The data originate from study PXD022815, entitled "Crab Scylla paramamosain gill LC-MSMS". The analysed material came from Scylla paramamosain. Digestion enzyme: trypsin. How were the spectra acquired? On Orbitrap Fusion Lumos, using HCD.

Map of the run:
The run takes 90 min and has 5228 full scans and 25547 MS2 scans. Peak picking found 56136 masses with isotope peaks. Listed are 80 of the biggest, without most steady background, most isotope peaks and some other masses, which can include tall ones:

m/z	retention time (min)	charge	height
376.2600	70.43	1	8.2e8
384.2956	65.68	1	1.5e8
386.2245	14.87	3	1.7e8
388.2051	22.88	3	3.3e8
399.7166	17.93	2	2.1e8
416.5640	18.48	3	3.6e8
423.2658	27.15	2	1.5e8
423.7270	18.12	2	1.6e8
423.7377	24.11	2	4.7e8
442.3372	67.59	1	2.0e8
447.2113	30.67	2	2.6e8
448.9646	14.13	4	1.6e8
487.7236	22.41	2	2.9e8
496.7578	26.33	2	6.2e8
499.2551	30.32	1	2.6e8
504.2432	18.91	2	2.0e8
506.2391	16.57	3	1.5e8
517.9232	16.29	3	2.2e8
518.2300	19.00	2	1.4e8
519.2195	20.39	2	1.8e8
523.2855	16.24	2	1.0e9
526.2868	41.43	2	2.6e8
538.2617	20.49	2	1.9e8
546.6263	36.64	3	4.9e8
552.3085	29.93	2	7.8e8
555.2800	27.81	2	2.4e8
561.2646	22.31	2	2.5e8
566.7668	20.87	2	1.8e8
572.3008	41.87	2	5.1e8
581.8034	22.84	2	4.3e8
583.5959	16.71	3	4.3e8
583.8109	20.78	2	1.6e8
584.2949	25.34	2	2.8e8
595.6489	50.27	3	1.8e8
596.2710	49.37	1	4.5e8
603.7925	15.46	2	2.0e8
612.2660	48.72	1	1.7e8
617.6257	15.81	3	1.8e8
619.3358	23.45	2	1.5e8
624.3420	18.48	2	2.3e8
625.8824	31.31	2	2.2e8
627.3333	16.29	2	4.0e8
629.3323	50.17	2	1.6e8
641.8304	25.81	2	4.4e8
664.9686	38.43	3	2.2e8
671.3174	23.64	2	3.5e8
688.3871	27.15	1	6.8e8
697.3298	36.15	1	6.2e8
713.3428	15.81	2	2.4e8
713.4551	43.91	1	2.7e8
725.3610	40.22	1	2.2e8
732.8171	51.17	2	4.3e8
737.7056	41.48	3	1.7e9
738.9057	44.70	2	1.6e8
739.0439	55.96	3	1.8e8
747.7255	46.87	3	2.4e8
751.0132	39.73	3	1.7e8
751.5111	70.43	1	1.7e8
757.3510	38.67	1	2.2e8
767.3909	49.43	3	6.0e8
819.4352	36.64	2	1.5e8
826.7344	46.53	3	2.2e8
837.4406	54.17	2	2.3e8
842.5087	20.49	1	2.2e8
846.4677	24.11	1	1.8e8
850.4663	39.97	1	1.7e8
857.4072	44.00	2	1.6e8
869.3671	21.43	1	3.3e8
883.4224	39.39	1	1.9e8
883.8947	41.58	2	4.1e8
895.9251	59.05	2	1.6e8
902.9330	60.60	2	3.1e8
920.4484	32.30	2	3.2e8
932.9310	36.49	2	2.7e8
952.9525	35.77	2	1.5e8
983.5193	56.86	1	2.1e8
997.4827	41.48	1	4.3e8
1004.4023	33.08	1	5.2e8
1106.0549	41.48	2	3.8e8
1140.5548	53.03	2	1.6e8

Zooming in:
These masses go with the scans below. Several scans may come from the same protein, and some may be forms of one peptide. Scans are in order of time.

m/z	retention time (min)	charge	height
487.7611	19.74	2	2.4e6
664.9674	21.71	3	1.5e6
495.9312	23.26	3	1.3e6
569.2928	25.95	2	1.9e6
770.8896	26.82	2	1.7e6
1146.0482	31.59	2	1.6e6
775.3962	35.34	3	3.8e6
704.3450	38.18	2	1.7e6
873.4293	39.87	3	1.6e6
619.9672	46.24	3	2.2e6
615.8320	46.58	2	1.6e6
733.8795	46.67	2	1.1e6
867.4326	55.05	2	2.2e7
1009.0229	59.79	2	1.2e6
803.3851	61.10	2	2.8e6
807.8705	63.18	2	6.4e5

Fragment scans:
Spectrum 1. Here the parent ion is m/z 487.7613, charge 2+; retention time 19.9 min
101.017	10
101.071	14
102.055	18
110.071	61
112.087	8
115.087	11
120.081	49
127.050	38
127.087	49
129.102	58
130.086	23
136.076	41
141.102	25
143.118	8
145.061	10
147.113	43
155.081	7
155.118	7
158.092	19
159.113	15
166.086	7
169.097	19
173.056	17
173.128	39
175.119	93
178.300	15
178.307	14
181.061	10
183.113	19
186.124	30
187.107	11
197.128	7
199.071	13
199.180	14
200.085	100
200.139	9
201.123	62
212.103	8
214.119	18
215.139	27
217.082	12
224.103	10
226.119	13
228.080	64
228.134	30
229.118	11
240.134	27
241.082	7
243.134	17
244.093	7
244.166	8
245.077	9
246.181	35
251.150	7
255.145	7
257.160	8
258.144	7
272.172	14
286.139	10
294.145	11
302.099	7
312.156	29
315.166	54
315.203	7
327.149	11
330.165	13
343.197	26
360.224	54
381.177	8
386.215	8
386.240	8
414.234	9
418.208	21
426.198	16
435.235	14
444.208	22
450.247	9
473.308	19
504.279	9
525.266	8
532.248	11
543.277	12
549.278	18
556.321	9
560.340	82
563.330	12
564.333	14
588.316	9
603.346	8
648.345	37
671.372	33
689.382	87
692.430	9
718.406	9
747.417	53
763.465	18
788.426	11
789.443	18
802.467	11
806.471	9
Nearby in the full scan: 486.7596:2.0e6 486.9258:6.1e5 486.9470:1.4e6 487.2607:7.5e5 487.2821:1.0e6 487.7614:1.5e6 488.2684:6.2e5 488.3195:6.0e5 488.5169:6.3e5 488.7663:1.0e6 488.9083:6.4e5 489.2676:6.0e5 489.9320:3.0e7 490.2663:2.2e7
Identified fragments:
y6	689.382
y5	560.340
y1-H2O	129.102
y3	360.224
int. SIN	315.166
y1	147.113
y2	246.181
y6-H2O	671.372
int. IES-H2O	312.156
y3-NH3	343.197
y1-NH3	130.086
int. ESIN	444.208
y4	473.308
imm. E	102.055
b2	173.056
int. IES	330.165
y7	802.467
a2	145.061
b3	286.139
y8-H2O 2+	450.247
int. SINV	414.234
a3	258.144
Ranked matches:
1) GDIESINVK - 99%
Protein: RRM domain-containing protein (O3P69_004310, A0AAW0UHK1)

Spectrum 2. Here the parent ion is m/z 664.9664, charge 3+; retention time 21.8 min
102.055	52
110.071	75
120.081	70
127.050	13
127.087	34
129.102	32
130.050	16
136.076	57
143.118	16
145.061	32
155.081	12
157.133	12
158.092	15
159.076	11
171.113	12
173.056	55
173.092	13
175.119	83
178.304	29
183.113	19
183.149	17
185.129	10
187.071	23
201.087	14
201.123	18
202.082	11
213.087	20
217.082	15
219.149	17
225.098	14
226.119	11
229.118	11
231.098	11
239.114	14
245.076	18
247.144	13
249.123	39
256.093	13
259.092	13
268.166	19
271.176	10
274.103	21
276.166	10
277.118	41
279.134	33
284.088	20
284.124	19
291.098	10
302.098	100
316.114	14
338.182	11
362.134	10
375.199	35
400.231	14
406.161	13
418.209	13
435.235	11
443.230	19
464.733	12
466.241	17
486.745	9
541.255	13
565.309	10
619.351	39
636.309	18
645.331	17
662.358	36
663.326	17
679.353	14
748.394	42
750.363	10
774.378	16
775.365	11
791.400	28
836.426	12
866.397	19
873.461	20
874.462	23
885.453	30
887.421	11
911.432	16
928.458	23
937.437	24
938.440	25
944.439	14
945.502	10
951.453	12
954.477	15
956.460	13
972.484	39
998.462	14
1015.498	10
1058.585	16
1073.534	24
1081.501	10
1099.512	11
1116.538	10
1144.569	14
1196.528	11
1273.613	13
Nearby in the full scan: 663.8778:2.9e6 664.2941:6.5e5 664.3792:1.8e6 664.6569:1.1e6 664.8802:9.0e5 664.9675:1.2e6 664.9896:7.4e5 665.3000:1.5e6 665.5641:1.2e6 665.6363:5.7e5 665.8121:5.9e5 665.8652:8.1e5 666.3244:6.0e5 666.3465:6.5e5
Identified fragments: -
Ranked matches: not identified

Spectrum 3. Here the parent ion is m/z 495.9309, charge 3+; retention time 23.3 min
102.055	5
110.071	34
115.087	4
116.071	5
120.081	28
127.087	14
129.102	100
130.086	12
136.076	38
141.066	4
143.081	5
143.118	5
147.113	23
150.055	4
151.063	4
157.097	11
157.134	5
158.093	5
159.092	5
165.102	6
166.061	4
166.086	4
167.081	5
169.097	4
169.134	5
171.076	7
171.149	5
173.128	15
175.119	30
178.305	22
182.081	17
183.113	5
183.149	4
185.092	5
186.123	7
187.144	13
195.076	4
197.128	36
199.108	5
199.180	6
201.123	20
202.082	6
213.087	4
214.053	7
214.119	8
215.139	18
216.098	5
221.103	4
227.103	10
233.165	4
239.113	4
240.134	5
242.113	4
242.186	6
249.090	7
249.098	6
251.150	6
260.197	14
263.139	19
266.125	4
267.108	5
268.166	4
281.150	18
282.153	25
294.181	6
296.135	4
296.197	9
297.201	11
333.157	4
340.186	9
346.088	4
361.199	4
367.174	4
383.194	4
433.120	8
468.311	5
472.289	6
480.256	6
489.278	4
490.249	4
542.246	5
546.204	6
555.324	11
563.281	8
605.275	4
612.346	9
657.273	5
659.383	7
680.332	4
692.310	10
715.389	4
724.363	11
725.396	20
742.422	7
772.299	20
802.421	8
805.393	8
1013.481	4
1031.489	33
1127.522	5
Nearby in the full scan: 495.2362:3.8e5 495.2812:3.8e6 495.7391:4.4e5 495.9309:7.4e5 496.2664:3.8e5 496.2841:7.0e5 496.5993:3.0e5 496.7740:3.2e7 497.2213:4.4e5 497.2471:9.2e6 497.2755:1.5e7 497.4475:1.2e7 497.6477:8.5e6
Identified fragments:
a2	129.102
y9	1031.489
y1	147.113
y2	260.197
y1-NH3	130.086
b2	157.097
y6	692.310
int. PEL	340.186
int. SDDD	433.120
y7	805.393
b3	214.119
a3	186.123
y2-H2O	242.186
imm. E	102.055
int. PELSDD	657.273
int. PELSD	542.246
b6-NH3 2+	268.166
y9-H2O	1013.481
int. DDD	346.088
y5	605.275
y4	490.249
Ranked matches:
1) VGGLKPELSDDDIK - 99%
Protein: RRM domain-containing protein (O3P69_004310, A0AAW0UHK1)

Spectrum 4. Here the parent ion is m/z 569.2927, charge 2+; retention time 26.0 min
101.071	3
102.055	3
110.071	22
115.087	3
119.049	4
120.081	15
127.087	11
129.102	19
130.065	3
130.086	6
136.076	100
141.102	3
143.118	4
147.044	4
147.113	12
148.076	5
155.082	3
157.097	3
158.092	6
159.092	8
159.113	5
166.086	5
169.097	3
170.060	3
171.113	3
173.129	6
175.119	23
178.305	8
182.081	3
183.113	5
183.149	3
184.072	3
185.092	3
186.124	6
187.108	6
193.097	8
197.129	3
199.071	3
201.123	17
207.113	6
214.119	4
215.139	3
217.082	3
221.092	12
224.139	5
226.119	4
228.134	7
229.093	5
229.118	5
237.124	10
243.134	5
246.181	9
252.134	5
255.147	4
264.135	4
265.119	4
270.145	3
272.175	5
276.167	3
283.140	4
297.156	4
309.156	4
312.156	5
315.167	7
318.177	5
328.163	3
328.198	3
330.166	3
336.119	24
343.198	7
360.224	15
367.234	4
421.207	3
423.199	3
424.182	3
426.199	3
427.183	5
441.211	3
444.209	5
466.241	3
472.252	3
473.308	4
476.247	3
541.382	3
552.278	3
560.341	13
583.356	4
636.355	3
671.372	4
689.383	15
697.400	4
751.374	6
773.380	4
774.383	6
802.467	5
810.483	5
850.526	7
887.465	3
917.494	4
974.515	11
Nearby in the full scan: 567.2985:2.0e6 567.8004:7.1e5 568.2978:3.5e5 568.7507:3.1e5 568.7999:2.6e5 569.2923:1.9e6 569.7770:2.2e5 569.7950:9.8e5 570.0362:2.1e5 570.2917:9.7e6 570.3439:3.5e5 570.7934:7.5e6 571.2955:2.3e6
Against scan 1, the neutral mass is about 163.06 Da heavier. Recurring here: scan 1's y1, y2, y3, y4, y5, y6 and y7. Moved by the same mass: scan 1's b2 to 336.119 (b3 here).
Identified fragments:
imm. Y	136.076
b3	336.119
y1-H2O	129.102
y6	689.383
y3	360.224
y5	560.341
b2	221.092
y1	147.113
y9	974.515
y2	246.181
a2	193.097
int. SIN	315.167
y3-NH3	343.198
y1-NH3	130.086
y7	802.467
int. IES-H2O	312.156
int. ESIN	444.209
y6-H2O	671.372
y8	917.494
y4	473.308
int. SIN-H2O	297.156
imm. E	102.055
int. IES	330.166
Ranked matches:
1) YGDIESINVK - 99%
Protein: RRM domain-containing protein (O3P69_004310, A0AAW0UHK1)

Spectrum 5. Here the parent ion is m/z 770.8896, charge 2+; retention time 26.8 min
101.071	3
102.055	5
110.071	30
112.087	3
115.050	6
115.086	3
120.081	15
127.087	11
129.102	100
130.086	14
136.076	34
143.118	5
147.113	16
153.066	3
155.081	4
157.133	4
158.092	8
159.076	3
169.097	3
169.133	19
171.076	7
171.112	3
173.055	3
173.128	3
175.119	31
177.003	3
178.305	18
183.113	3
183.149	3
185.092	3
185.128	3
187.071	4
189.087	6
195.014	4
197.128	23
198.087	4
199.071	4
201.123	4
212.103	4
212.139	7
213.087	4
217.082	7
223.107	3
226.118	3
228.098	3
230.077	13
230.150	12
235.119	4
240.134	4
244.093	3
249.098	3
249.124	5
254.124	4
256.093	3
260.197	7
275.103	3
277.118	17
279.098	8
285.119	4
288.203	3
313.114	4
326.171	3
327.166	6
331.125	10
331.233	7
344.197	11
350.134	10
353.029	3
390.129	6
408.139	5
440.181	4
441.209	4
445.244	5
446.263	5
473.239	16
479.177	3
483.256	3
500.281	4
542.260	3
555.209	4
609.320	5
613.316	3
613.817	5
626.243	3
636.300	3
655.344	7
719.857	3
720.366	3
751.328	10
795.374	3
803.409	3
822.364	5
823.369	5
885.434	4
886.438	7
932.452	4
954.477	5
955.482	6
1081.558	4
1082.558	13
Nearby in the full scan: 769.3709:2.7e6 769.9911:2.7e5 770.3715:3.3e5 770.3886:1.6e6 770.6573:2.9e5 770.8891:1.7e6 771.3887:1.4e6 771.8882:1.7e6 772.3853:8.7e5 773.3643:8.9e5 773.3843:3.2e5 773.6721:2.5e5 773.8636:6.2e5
Identified fragments:
y1-H2O	129.102
imm. Y	136.076
int. PVFE	473.239
y1	147.113
imm. F	120.081
y1-NH3	130.086
b3	230.077
y9 M+1	1082.558
int. PVF	344.197
int. PVFEYD	751.328
b4	331.125
int. YDA	350.134
y3	331.233
y2	260.197
y7 M+1	886.438
b7	655.344
b2	115.050
int. EYD-H2O	390.129
imm. E	102.055
y4	446.263
int. EYD	408.139
y5	609.320
int. FEYD	555.209
y7	885.434
y9	1081.558
b4-H2O	313.114
int. FEY	440.181
b5-H2O	441.209
int. EYDA	479.177
int. PVFEY	636.300
Ranked matches:
1) GGDTKPVFEYDAIK selected as M+1 - 99%
Protein: formyltetrahydrofolate dehydrogenase (O3P69_018098, A0AAW0THQ8)

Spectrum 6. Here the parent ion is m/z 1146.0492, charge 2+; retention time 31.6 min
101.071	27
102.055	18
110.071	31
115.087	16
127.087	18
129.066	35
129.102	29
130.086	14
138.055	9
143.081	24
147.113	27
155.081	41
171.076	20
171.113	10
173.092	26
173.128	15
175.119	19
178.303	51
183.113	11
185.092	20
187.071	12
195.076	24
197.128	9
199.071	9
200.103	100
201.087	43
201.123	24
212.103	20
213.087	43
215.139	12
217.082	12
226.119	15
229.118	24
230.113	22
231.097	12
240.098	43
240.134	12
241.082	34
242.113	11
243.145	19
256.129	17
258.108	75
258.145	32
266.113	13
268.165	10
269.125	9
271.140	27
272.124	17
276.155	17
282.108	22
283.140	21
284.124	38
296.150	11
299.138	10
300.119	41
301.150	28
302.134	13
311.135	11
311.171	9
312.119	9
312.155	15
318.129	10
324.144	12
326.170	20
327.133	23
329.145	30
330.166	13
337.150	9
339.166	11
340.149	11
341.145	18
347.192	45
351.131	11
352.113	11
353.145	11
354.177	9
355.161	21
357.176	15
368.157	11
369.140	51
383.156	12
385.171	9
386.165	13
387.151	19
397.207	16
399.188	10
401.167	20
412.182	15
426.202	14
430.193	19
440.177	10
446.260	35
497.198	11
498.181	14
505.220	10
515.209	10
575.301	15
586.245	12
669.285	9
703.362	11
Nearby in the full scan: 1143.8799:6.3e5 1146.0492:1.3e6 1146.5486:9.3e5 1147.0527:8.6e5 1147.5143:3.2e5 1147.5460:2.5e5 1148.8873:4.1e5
Identified fragments:
b3	200.103
y3	347.192
b2	129.066
y4	446.260
y2-H2O	258.145
y1-H2O	129.102
a2	101.071
b4	271.140
y1	147.113
a4	243.145
imm. E	102.055
y2	276.155
y5	575.301
y1-NH3	130.086
y3-NH3	330.166
y6	703.362
Ranked matches:
1) GAAAETSETVELTAQEQEVAEK - 75%
Protein: formyltetrahydrofolate dehydrogenase (O3P69_018098, A0AAW0THQ8), if the peptide is right

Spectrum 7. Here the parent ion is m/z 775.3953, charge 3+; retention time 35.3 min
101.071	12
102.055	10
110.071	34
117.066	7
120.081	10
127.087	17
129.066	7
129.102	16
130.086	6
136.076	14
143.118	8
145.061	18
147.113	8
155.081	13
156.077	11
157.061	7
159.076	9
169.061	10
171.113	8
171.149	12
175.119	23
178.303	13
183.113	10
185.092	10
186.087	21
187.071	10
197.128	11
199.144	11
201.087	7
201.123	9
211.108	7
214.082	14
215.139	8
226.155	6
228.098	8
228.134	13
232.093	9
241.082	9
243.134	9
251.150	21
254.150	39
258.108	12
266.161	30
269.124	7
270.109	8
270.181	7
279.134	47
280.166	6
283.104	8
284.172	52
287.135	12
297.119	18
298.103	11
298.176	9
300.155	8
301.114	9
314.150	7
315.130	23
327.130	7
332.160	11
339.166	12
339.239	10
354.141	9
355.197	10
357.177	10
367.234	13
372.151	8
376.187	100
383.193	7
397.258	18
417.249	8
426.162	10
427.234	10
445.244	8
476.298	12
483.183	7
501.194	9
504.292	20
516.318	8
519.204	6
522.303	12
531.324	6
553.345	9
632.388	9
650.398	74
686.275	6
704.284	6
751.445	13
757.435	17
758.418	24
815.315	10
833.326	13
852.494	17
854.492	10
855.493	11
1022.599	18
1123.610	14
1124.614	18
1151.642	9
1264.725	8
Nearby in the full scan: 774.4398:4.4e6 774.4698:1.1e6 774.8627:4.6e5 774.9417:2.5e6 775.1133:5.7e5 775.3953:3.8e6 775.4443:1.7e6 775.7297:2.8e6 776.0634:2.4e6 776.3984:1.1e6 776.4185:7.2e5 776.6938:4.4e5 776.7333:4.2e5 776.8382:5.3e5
Identified fragments:
y6	650.398
y2	284.172
int. PGV	254.150
imm. H	110.071
y2-H2O	266.161
int. EGQ	315.130
int. PGVIH	504.292
y10	1022.599
b2	145.061
int. EGQ-H2O	297.119
y3	397.258
y8	852.494
y1-H2O	129.102
b3-H2O	214.082
int. PGVI	367.234
y7	751.445
b9	833.326
imm. Q	101.071
int. QEV-H2O	339.166
int. AEG	258.108
int. TPGV	355.197
imm. E	102.055
int. QEV	357.177
b9-H2O	815.315
y11	1151.642
b6-H2O	501.194
y5	553.345
b4-H2O	301.114
b3	232.093
b5-H2O	372.151
y1	147.113
int. LEG	300.155
y12	1264.725
int. GVI	270.181
a2	117.066
b8-H2O	686.275
b8	704.284
y1-NH3	130.086
b6	519.204
Ranked matches:
1) SGSSAEGQEVQLEGLTTPGVIHK - 99%
Protein: formyltetrahydrofolate dehydrogenase (O3P69_018098, A0AAW0THQ8)

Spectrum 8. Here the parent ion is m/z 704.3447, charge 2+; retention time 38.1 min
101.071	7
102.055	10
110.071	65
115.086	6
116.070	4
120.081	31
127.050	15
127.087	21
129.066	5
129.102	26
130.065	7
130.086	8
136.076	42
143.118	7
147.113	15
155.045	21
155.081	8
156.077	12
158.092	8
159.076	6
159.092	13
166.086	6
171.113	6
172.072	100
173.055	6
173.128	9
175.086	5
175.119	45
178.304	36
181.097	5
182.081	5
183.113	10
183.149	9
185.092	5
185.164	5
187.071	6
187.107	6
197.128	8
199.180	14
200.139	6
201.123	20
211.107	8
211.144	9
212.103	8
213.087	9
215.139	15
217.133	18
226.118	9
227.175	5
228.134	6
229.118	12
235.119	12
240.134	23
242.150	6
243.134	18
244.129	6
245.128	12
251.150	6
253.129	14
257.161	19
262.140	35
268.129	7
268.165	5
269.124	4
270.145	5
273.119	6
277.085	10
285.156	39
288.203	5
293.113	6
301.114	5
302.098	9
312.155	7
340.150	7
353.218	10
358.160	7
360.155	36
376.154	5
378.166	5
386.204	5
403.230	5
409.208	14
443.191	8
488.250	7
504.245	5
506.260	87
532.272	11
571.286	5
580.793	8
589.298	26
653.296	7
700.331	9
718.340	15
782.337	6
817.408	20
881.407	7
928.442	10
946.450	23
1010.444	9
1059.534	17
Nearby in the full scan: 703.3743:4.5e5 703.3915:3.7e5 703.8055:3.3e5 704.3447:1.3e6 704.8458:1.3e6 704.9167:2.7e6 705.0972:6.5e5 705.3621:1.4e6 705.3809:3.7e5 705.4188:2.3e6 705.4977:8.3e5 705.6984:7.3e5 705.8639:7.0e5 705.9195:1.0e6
Identified fragments:
b2	172.072
y4	506.260
b3	285.156
int. PFD	360.155
y2	262.140
imm. F	120.081
y5-CH4SO	589.298
y1-H2O	129.102
y8-CH4SO	946.450
b2-NH3	155.045
y7-CH4SO	817.408
a3	257.161
y9-CH4SO	1059.534
y1	147.113
y6-CH4SO	718.340
y3	409.208
imm. E	102.055
y8	1010.444
y1-NH3	130.086
int. EVE-H2O	340.150
int. EVE	358.160
y5	653.296
y7	881.407
y4-H2O	488.250
b3-NH3	268.129
y2-H2O	244.129
y6	782.337
int. VEM[Oxidation]	376.154
Ranked matches:
1) GNIIEVEM[Oxidation]PFDK - 99%
Protein: RRM domain-containing protein (O3P69_004310, A0AAW0UHK1)

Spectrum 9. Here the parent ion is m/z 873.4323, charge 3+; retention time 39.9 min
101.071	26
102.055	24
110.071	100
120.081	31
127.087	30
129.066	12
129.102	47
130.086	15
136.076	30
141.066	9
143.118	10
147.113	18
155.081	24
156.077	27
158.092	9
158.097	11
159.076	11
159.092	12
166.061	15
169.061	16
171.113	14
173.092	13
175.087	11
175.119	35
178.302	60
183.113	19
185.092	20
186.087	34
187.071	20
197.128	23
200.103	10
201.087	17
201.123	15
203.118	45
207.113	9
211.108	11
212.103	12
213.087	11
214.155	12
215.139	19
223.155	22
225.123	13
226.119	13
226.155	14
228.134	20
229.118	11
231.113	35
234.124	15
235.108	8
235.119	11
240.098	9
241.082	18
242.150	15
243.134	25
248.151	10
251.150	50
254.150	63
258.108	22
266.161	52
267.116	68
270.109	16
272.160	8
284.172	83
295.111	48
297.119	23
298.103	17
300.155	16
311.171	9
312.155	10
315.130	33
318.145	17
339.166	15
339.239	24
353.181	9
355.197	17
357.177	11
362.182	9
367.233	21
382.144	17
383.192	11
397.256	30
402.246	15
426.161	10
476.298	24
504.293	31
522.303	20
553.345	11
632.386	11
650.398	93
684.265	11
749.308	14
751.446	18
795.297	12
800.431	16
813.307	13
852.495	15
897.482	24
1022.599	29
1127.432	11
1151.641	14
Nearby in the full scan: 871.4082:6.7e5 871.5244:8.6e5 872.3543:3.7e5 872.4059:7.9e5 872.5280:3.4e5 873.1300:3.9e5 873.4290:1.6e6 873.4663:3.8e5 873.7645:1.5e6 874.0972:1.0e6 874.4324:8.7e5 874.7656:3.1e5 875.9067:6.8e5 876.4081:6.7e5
Against scan 7, the neutral mass is about 294.11 Da heavier. Recurring here: scan 7's y2, y3, y5, y6, y7, y8, y10 and y11. Shifted by that mass: scan 7's b6 to 813.307 (b8 here), b9 to 1127.432 (b11 here).
Identified fragments:
imm. H	110.071
y6	650.398
y2	284.172
a2	267.116
int. PGV	254.150
y2-H2O	266.161
b2	295.111
y1-H2O	129.102
b2-CH4SO	231.113
int. EGQ	315.130
int. PGVIH	504.293
imm. F	120.081
y3	397.256
y10	1022.599
imm. Q	101.071
imm. E	102.055
int. EGQ-H2O	297.119
int. AEG	258.108
int. PGVI	367.233
y1	147.113
y7	751.446
b3-CH4SO	318.145
int. TPGV	355.197
b3	382.144
int. LEG	300.155
y1-NH3	130.086
int. QEV-H2O	339.166
y8	852.495
y11	1151.641
b8-CH4SO	749.308
b8	813.307
b8-H2O	795.297
b11	1127.432
b7	684.265
int. QEV	357.177
y5	553.345
int. AEG-H2O	240.098
int. GLT	272.160
Ranked matches:
1) M[Oxidation]FSGSSAEGQEVQLEGLTTPGVIHK - 99%
Protein: formyltetrahydrofolate dehydrogenase (O3P69_018098, A0AAW0THQ8)

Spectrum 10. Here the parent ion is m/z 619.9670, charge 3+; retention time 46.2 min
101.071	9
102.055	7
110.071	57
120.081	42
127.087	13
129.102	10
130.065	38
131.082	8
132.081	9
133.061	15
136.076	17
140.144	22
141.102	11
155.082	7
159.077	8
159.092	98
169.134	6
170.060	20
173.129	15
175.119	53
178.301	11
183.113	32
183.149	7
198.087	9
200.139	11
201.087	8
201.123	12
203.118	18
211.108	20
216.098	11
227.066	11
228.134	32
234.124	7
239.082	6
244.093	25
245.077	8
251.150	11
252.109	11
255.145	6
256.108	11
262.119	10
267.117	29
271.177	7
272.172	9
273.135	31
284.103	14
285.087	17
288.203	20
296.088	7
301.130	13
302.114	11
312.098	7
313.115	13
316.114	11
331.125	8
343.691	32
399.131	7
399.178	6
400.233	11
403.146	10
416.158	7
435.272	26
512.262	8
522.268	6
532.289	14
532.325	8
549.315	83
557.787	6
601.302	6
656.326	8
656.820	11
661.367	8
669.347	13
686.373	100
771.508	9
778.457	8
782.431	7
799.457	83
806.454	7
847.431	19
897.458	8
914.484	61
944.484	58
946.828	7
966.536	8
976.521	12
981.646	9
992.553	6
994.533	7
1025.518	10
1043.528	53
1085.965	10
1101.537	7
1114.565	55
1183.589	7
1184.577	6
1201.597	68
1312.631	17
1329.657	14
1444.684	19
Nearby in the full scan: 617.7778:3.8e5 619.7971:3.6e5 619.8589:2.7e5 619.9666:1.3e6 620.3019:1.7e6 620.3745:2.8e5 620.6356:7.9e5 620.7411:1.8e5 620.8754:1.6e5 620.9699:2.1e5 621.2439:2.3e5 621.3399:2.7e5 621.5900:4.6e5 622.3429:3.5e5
Identified fragments:
y5	686.373
imm. W	159.092
y6	799.457
y4	549.315
y10	1201.597
y7	914.484
imm. H	110.071
y9	1114.565
y8	1043.528
y1	175.119
imm. F	120.081
y5 2+	343.691
b2	228.134
int. NW-CO	273.135
y3	435.272
int. DQ	244.093
b2-NH3	211.108
y2	288.203
y12	1444.684
y11-NH3	1312.631
y11	1329.657
y4-NH3	532.289
int. NW	301.130
y5-NH3	669.347
int. DQS-H2O	313.115
a2	200.139
int. AED	316.114
int. HN	252.109
int. QS	216.098
y11-NH3 2+	656.820
int. IH	251.150
int. ED-H2O	227.066
y6 2+	400.233
int. WD	302.114
int. SAED	403.146
int. NF	262.119
y8-H2O	1025.518
imm. Q	101.071
int. QS-H2O	198.087
int. DQS	331.125
int. ED	245.077
y11-H2O 2+	656.326
int. IHNF	512.262
int. AE	201.087
int. SA	159.077
int. SA-CO	131.082
y7-NH3	897.458
int. NF-CO	234.124
int. NWD	416.158
y10-H2O	1183.589
y2-NH3	271.177
y6-NH3	782.431
imm. E	102.055
int. HNF	399.178
y10 2+	601.302
y8 2+	522.268
y10-NH3	1184.577
y9 2+	557.787
Ranked matches:
1) INWDQSAEDIHNFIR - 99%
Protein: formyltetrahydrofolate dehydrogenase (O3P69_018098, A0AAW0THQ8)

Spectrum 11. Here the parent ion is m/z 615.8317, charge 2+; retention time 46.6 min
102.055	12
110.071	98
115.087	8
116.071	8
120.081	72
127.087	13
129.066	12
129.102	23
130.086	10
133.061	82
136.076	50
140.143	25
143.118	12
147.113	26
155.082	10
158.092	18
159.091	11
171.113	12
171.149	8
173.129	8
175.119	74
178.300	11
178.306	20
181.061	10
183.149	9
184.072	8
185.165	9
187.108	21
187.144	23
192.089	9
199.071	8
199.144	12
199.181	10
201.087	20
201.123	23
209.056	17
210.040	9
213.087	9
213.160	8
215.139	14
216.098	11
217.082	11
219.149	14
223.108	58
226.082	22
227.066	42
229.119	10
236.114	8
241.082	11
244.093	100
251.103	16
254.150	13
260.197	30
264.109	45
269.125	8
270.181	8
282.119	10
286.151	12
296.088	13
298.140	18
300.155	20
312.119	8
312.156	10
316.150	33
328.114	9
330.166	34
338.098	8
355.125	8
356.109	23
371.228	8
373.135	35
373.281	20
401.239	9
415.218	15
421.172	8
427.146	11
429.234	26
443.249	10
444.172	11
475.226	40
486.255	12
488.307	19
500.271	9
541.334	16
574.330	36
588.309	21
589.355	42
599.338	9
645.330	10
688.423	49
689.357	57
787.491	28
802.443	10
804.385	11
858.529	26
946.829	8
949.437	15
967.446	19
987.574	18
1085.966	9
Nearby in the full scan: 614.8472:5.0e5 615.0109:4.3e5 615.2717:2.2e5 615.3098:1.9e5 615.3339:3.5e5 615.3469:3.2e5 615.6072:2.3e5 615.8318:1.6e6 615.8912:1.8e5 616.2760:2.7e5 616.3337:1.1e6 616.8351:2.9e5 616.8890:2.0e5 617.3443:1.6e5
Identified fragments:
b2	244.093
y6	688.423
b2-NH3	227.066
y5	589.355
b3	373.135
int. TDL	330.166
int. VTD	316.150
y2	260.197
y7	787.491
y8	858.529
int. VTDL	429.234
y1	147.113
y1-H2O	129.102
b3-NH3	356.109
b2-H2O	226.082
int. EAV	300.155
y3	373.281
y4	488.307
int. VTD-H2O	298.140
y9	987.574
int. VVTD	415.218
imm. E	102.055
a2	216.098
b4	444.172
b4-NH3	427.146
y1-NH3	130.086
int. TDL-H2O	312.156
int. TDLL	443.249
int. AVV	270.181
b3-H2O	355.125
int. AVVT	371.228
Ranked matches:
1) DQEAVVTDLLK - 99%
Protein: RRM domain-containing protein (O3P69_004310, A0AAW0UHK1)

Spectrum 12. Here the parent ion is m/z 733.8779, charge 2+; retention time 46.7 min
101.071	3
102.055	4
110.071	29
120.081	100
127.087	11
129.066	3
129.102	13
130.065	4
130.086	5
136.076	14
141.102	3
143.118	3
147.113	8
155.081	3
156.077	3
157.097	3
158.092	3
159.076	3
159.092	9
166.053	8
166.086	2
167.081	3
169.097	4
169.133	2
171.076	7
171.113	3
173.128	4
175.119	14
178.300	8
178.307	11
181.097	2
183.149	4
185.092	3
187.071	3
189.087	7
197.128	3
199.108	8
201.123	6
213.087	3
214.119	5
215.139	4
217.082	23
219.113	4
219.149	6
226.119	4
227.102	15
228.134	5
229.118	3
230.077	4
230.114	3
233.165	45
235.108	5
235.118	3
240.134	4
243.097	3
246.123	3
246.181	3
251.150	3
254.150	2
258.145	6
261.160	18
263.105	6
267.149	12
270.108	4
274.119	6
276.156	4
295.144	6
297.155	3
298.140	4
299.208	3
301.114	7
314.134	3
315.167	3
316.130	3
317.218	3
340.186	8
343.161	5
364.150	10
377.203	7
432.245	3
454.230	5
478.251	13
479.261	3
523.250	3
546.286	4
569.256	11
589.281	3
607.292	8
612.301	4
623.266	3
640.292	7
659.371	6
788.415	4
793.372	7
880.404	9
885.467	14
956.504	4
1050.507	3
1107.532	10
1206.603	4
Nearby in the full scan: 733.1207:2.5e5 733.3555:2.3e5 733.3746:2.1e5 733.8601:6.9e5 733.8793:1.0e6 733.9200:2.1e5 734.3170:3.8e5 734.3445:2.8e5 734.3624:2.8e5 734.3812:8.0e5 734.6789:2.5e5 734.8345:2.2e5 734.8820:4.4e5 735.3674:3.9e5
Identified fragments:
imm. F	120.081
a2	233.165
b2	261.160
y1-H2O	129.102
y4	478.251
y10	1107.532
imm. W	159.092
y7	880.404
y1	147.113
y5	607.292
y3	377.203
y6	793.372
y2-H2O	258.145
int. GGL	228.134
y1-NH3	130.086
int. VGG	214.119
y11	1206.603
imm. E	102.055
y2	276.156
y5-H2O	589.281
int. GGLS	315.167
y9	1050.507
Ranked matches:
1) LFVGGLSWETTEK - 99%
Protein: RRM domain-containing protein (O3P69_004310, A0AAW0UHK1)

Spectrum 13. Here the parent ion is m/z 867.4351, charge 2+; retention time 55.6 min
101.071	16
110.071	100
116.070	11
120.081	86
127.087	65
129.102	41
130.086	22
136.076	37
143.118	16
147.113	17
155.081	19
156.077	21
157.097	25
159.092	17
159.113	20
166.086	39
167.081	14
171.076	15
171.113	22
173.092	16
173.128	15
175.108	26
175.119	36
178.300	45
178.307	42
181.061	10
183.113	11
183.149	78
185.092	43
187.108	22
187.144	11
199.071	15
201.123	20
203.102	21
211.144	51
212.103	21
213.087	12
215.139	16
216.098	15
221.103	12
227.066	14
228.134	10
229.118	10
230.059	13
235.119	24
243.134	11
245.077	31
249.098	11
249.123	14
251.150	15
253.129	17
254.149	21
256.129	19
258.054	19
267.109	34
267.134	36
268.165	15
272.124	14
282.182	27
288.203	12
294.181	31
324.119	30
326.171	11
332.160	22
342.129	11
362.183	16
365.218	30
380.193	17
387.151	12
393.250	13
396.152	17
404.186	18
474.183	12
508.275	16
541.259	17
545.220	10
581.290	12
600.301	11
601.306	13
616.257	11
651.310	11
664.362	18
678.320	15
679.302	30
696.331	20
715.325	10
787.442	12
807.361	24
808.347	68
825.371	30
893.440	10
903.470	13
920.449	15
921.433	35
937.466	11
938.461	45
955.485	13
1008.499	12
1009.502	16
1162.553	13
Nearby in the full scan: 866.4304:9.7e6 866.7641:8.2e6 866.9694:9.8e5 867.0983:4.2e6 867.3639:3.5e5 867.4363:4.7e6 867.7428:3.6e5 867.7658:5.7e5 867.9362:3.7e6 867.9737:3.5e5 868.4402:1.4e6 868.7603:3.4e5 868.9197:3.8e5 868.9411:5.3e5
Identified fragments:
imm. F	120.081
y1-H2O	129.102
y2	294.181
b2	245.077
b3-H2O	324.119
y1-NH3	130.086
y6	664.362
y1	147.113
y4	508.275
b2-H2O	227.066
y3	393.250
y10	1008.499
y9	937.466
b3	342.129
Ranked matches:
1) EDPLATVAASDGVDVFK - 95%
Protein: formyltetrahydrofolate dehydrogenase (O3P69_018098, A0AAW0THQ8)

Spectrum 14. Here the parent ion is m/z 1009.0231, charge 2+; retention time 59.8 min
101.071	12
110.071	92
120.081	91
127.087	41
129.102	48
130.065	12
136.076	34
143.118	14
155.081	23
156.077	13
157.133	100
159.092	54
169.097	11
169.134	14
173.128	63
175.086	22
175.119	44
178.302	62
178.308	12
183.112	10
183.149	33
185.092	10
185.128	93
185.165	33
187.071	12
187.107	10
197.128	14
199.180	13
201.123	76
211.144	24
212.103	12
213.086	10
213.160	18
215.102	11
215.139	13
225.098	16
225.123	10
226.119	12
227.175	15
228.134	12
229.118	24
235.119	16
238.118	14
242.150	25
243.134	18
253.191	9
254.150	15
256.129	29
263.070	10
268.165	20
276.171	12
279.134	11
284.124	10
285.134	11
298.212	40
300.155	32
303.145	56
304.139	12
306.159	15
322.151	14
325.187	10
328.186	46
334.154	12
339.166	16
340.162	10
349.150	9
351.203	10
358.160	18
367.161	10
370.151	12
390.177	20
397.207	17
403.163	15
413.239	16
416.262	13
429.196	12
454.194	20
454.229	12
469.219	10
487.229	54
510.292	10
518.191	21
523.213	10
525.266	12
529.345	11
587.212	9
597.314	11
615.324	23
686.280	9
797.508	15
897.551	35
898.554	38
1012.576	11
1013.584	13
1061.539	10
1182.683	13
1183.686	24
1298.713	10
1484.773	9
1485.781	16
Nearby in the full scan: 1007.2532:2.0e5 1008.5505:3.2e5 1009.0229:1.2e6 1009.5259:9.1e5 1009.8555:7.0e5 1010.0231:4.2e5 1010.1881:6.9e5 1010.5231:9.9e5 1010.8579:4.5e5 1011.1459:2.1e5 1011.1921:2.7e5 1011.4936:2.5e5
Identified fragments:
imm. F	120.081
b2	201.123
a2	173.128
imm. W	159.092
y1	175.119
y8 M+1	898.554
y8	897.551
y3	416.262
y11	1182.683
y9 M+1	1013.584
imm. Q	101.071
y4	529.345
y9	1012.576
b2-H2O	183.112
Ranked matches:
1) SIFWADDGLDTGPILLQR - 75%
Protein: formyltetrahydrofolate dehydrogenase (O3P69_018098, A0AAW0THQ8), if the peptide is right

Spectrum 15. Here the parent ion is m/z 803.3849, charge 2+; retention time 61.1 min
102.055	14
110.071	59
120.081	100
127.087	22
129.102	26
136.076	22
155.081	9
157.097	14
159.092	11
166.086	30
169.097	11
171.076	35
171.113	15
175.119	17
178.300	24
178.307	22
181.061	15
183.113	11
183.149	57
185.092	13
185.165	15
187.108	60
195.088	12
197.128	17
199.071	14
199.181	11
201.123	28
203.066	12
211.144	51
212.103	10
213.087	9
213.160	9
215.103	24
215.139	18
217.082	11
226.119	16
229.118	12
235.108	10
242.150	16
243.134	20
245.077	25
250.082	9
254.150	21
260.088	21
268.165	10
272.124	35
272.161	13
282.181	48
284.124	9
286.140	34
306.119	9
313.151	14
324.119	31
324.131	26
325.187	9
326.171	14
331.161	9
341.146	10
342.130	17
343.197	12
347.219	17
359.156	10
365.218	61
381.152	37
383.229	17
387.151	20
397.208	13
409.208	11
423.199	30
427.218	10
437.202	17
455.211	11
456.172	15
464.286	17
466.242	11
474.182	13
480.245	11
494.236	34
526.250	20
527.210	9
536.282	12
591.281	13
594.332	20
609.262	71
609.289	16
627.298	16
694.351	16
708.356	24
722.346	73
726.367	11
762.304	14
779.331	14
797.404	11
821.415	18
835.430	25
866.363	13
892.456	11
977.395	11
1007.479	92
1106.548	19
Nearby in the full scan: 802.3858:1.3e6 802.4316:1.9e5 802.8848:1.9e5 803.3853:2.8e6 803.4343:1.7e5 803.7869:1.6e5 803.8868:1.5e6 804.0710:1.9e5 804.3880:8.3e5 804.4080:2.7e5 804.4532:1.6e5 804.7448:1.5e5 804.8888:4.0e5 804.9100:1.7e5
Against scan 13, the neutral mass is about 128.10 Da lighter. Recurring here: scan 13's b2 and b3. Moved by the same mass: that scan's y2 to 166.086 (y1 here).
Identified fragments:
imm. F	120.081
b3-H2O	324.119
y1	166.086
b2	245.077
b7-H2O	708.356
b5	526.250
b3	342.130
b4-H2O	437.202
b6-H2O	609.289
b6	627.298
a1	102.055
a2	217.082
b4	455.211
b7	726.367
b8	797.404
a4	427.218
Ranked matches:
1) EDPLATVAASDGVDVF - 95%
Protein: formyltetrahydrofolate dehydrogenase (O3P69_018098, A0AAW0THQ8)

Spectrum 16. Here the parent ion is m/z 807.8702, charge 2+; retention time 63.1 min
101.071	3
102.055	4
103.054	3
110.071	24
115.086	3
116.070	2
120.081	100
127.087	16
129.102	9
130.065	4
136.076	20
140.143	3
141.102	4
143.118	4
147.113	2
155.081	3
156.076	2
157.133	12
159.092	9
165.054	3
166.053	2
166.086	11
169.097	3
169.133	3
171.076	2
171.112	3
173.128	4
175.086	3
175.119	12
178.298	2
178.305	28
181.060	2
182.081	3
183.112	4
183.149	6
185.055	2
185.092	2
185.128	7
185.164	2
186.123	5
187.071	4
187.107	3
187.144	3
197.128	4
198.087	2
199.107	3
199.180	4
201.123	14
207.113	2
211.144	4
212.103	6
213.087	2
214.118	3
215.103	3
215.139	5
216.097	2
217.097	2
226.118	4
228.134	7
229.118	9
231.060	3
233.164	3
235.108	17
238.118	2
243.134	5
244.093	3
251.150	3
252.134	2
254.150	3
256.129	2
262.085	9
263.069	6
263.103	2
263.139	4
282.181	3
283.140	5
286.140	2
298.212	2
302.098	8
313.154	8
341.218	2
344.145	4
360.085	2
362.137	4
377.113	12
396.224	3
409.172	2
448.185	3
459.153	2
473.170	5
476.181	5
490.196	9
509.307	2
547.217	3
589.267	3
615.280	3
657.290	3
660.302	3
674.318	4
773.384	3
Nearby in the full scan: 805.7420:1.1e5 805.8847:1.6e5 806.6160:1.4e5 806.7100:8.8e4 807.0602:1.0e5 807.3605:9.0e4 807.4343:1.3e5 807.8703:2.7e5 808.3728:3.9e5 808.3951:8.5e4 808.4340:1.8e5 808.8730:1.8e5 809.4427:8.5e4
Identified fragments:
imm. F	120.081
a2	157.133
int. NM[Oxidation]D	377.113
y1	166.086
int. LNM[Oxidation]D	490.196
y2	313.154
int. ADD	302.098
b2	185.128
int. NM[Oxidation]DV	476.181
int. DDL	344.145
b6	674.318
int. M[Oxidation]DV	362.137
b7	773.384
b6-NH3	657.290
int. DVA	286.140
b3	298.212
int. ILN	341.218
Ranked matches:
1) AILNM[Oxidation]DVADDLDFF - 60%
Protein: formyltetrahydrofolate dehydrogenase (O3P69_018098, A0AAW0THQ8), if the peptide is right

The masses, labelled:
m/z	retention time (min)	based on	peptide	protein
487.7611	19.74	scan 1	GDIESINVK	RRM domain-containing protein (A0AAW0UHK1)
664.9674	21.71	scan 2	not assigned	-
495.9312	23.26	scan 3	VGGLKPELSDDDIK	RRM domain-containing protein (A0AAW0UHK1)
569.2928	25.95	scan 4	YGDIESINVK	RRM domain-containing protein (A0AAW0UHK1)
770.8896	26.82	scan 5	GGDTKPVFEYDAIK selected as M+1	formyltetrahydrofolate dehydrogenase (A0AAW0THQ8)
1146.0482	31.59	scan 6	GAAAETSETVELTAQEQEVAEK (uncertain)	formyltetrahydrofolate dehydrogenase (A0AAW0THQ8), if the peptide is right
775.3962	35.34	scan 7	SGSSAEGQEVQLEGLTTPGVIHK	formyltetrahydrofolate dehydrogenase (A0AAW0THQ8)
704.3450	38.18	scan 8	GNIIEVEM[Oxidation]PFDK	RRM domain-containing protein (A0AAW0UHK1)
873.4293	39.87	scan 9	M[Oxidation]FSGSSAEGQEVQLEGLTTPGVIHK	formyltetrahydrofolate dehydrogenase (A0AAW0THQ8)
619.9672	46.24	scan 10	INWDQSAEDIHNFIR	formyltetrahydrofolate dehydrogenase (A0AAW0THQ8)
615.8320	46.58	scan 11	DQEAVVTDLLK	RRM domain-containing protein (A0AAW0UHK1)
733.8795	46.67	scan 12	LFVGGLSWETTEK	RRM domain-containing protein (A0AAW0UHK1)
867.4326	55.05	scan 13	EDPLATVAASDGVDVFK	formyltetrahydrofolate dehydrogenase (A0AAW0THQ8)
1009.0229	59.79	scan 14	SIFWADDGLDTGPILLQR (uncertain)	formyltetrahydrofolate dehydrogenase (A0AAW0THQ8), if the peptide is right
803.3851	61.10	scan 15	EDPLATVAASDGVDVF	formyltetrahydrofolate dehydrogenase (A0AAW0THQ8)
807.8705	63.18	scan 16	AILNM[Oxidation]DVADDLDFF (uncertain)	formyltetrahydrofolate dehydrogenase (A0AAW0THQ8), if the peptide is right

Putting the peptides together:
- Scans 1, 3, 4, 8, 11 and 12: 6 peptides of RRM domain-containing protein (O3P69_004310, A0AAW0UHK1). These scans cover residues 59-71, 80-89, 141-154, 161-172 and 186-196 of its 320 residues.
- Scans 5, 7, 9, 10, 13 and 15: 6 peptides of formyltetrahydrofolate dehydrogenase (O3P69_018098, A0AAW0THQ8). These scans cover residues 93-109, 266-280, 304-328 and 448-461 of its 953 residues. Scans 6, 14 and 16 may belong here too.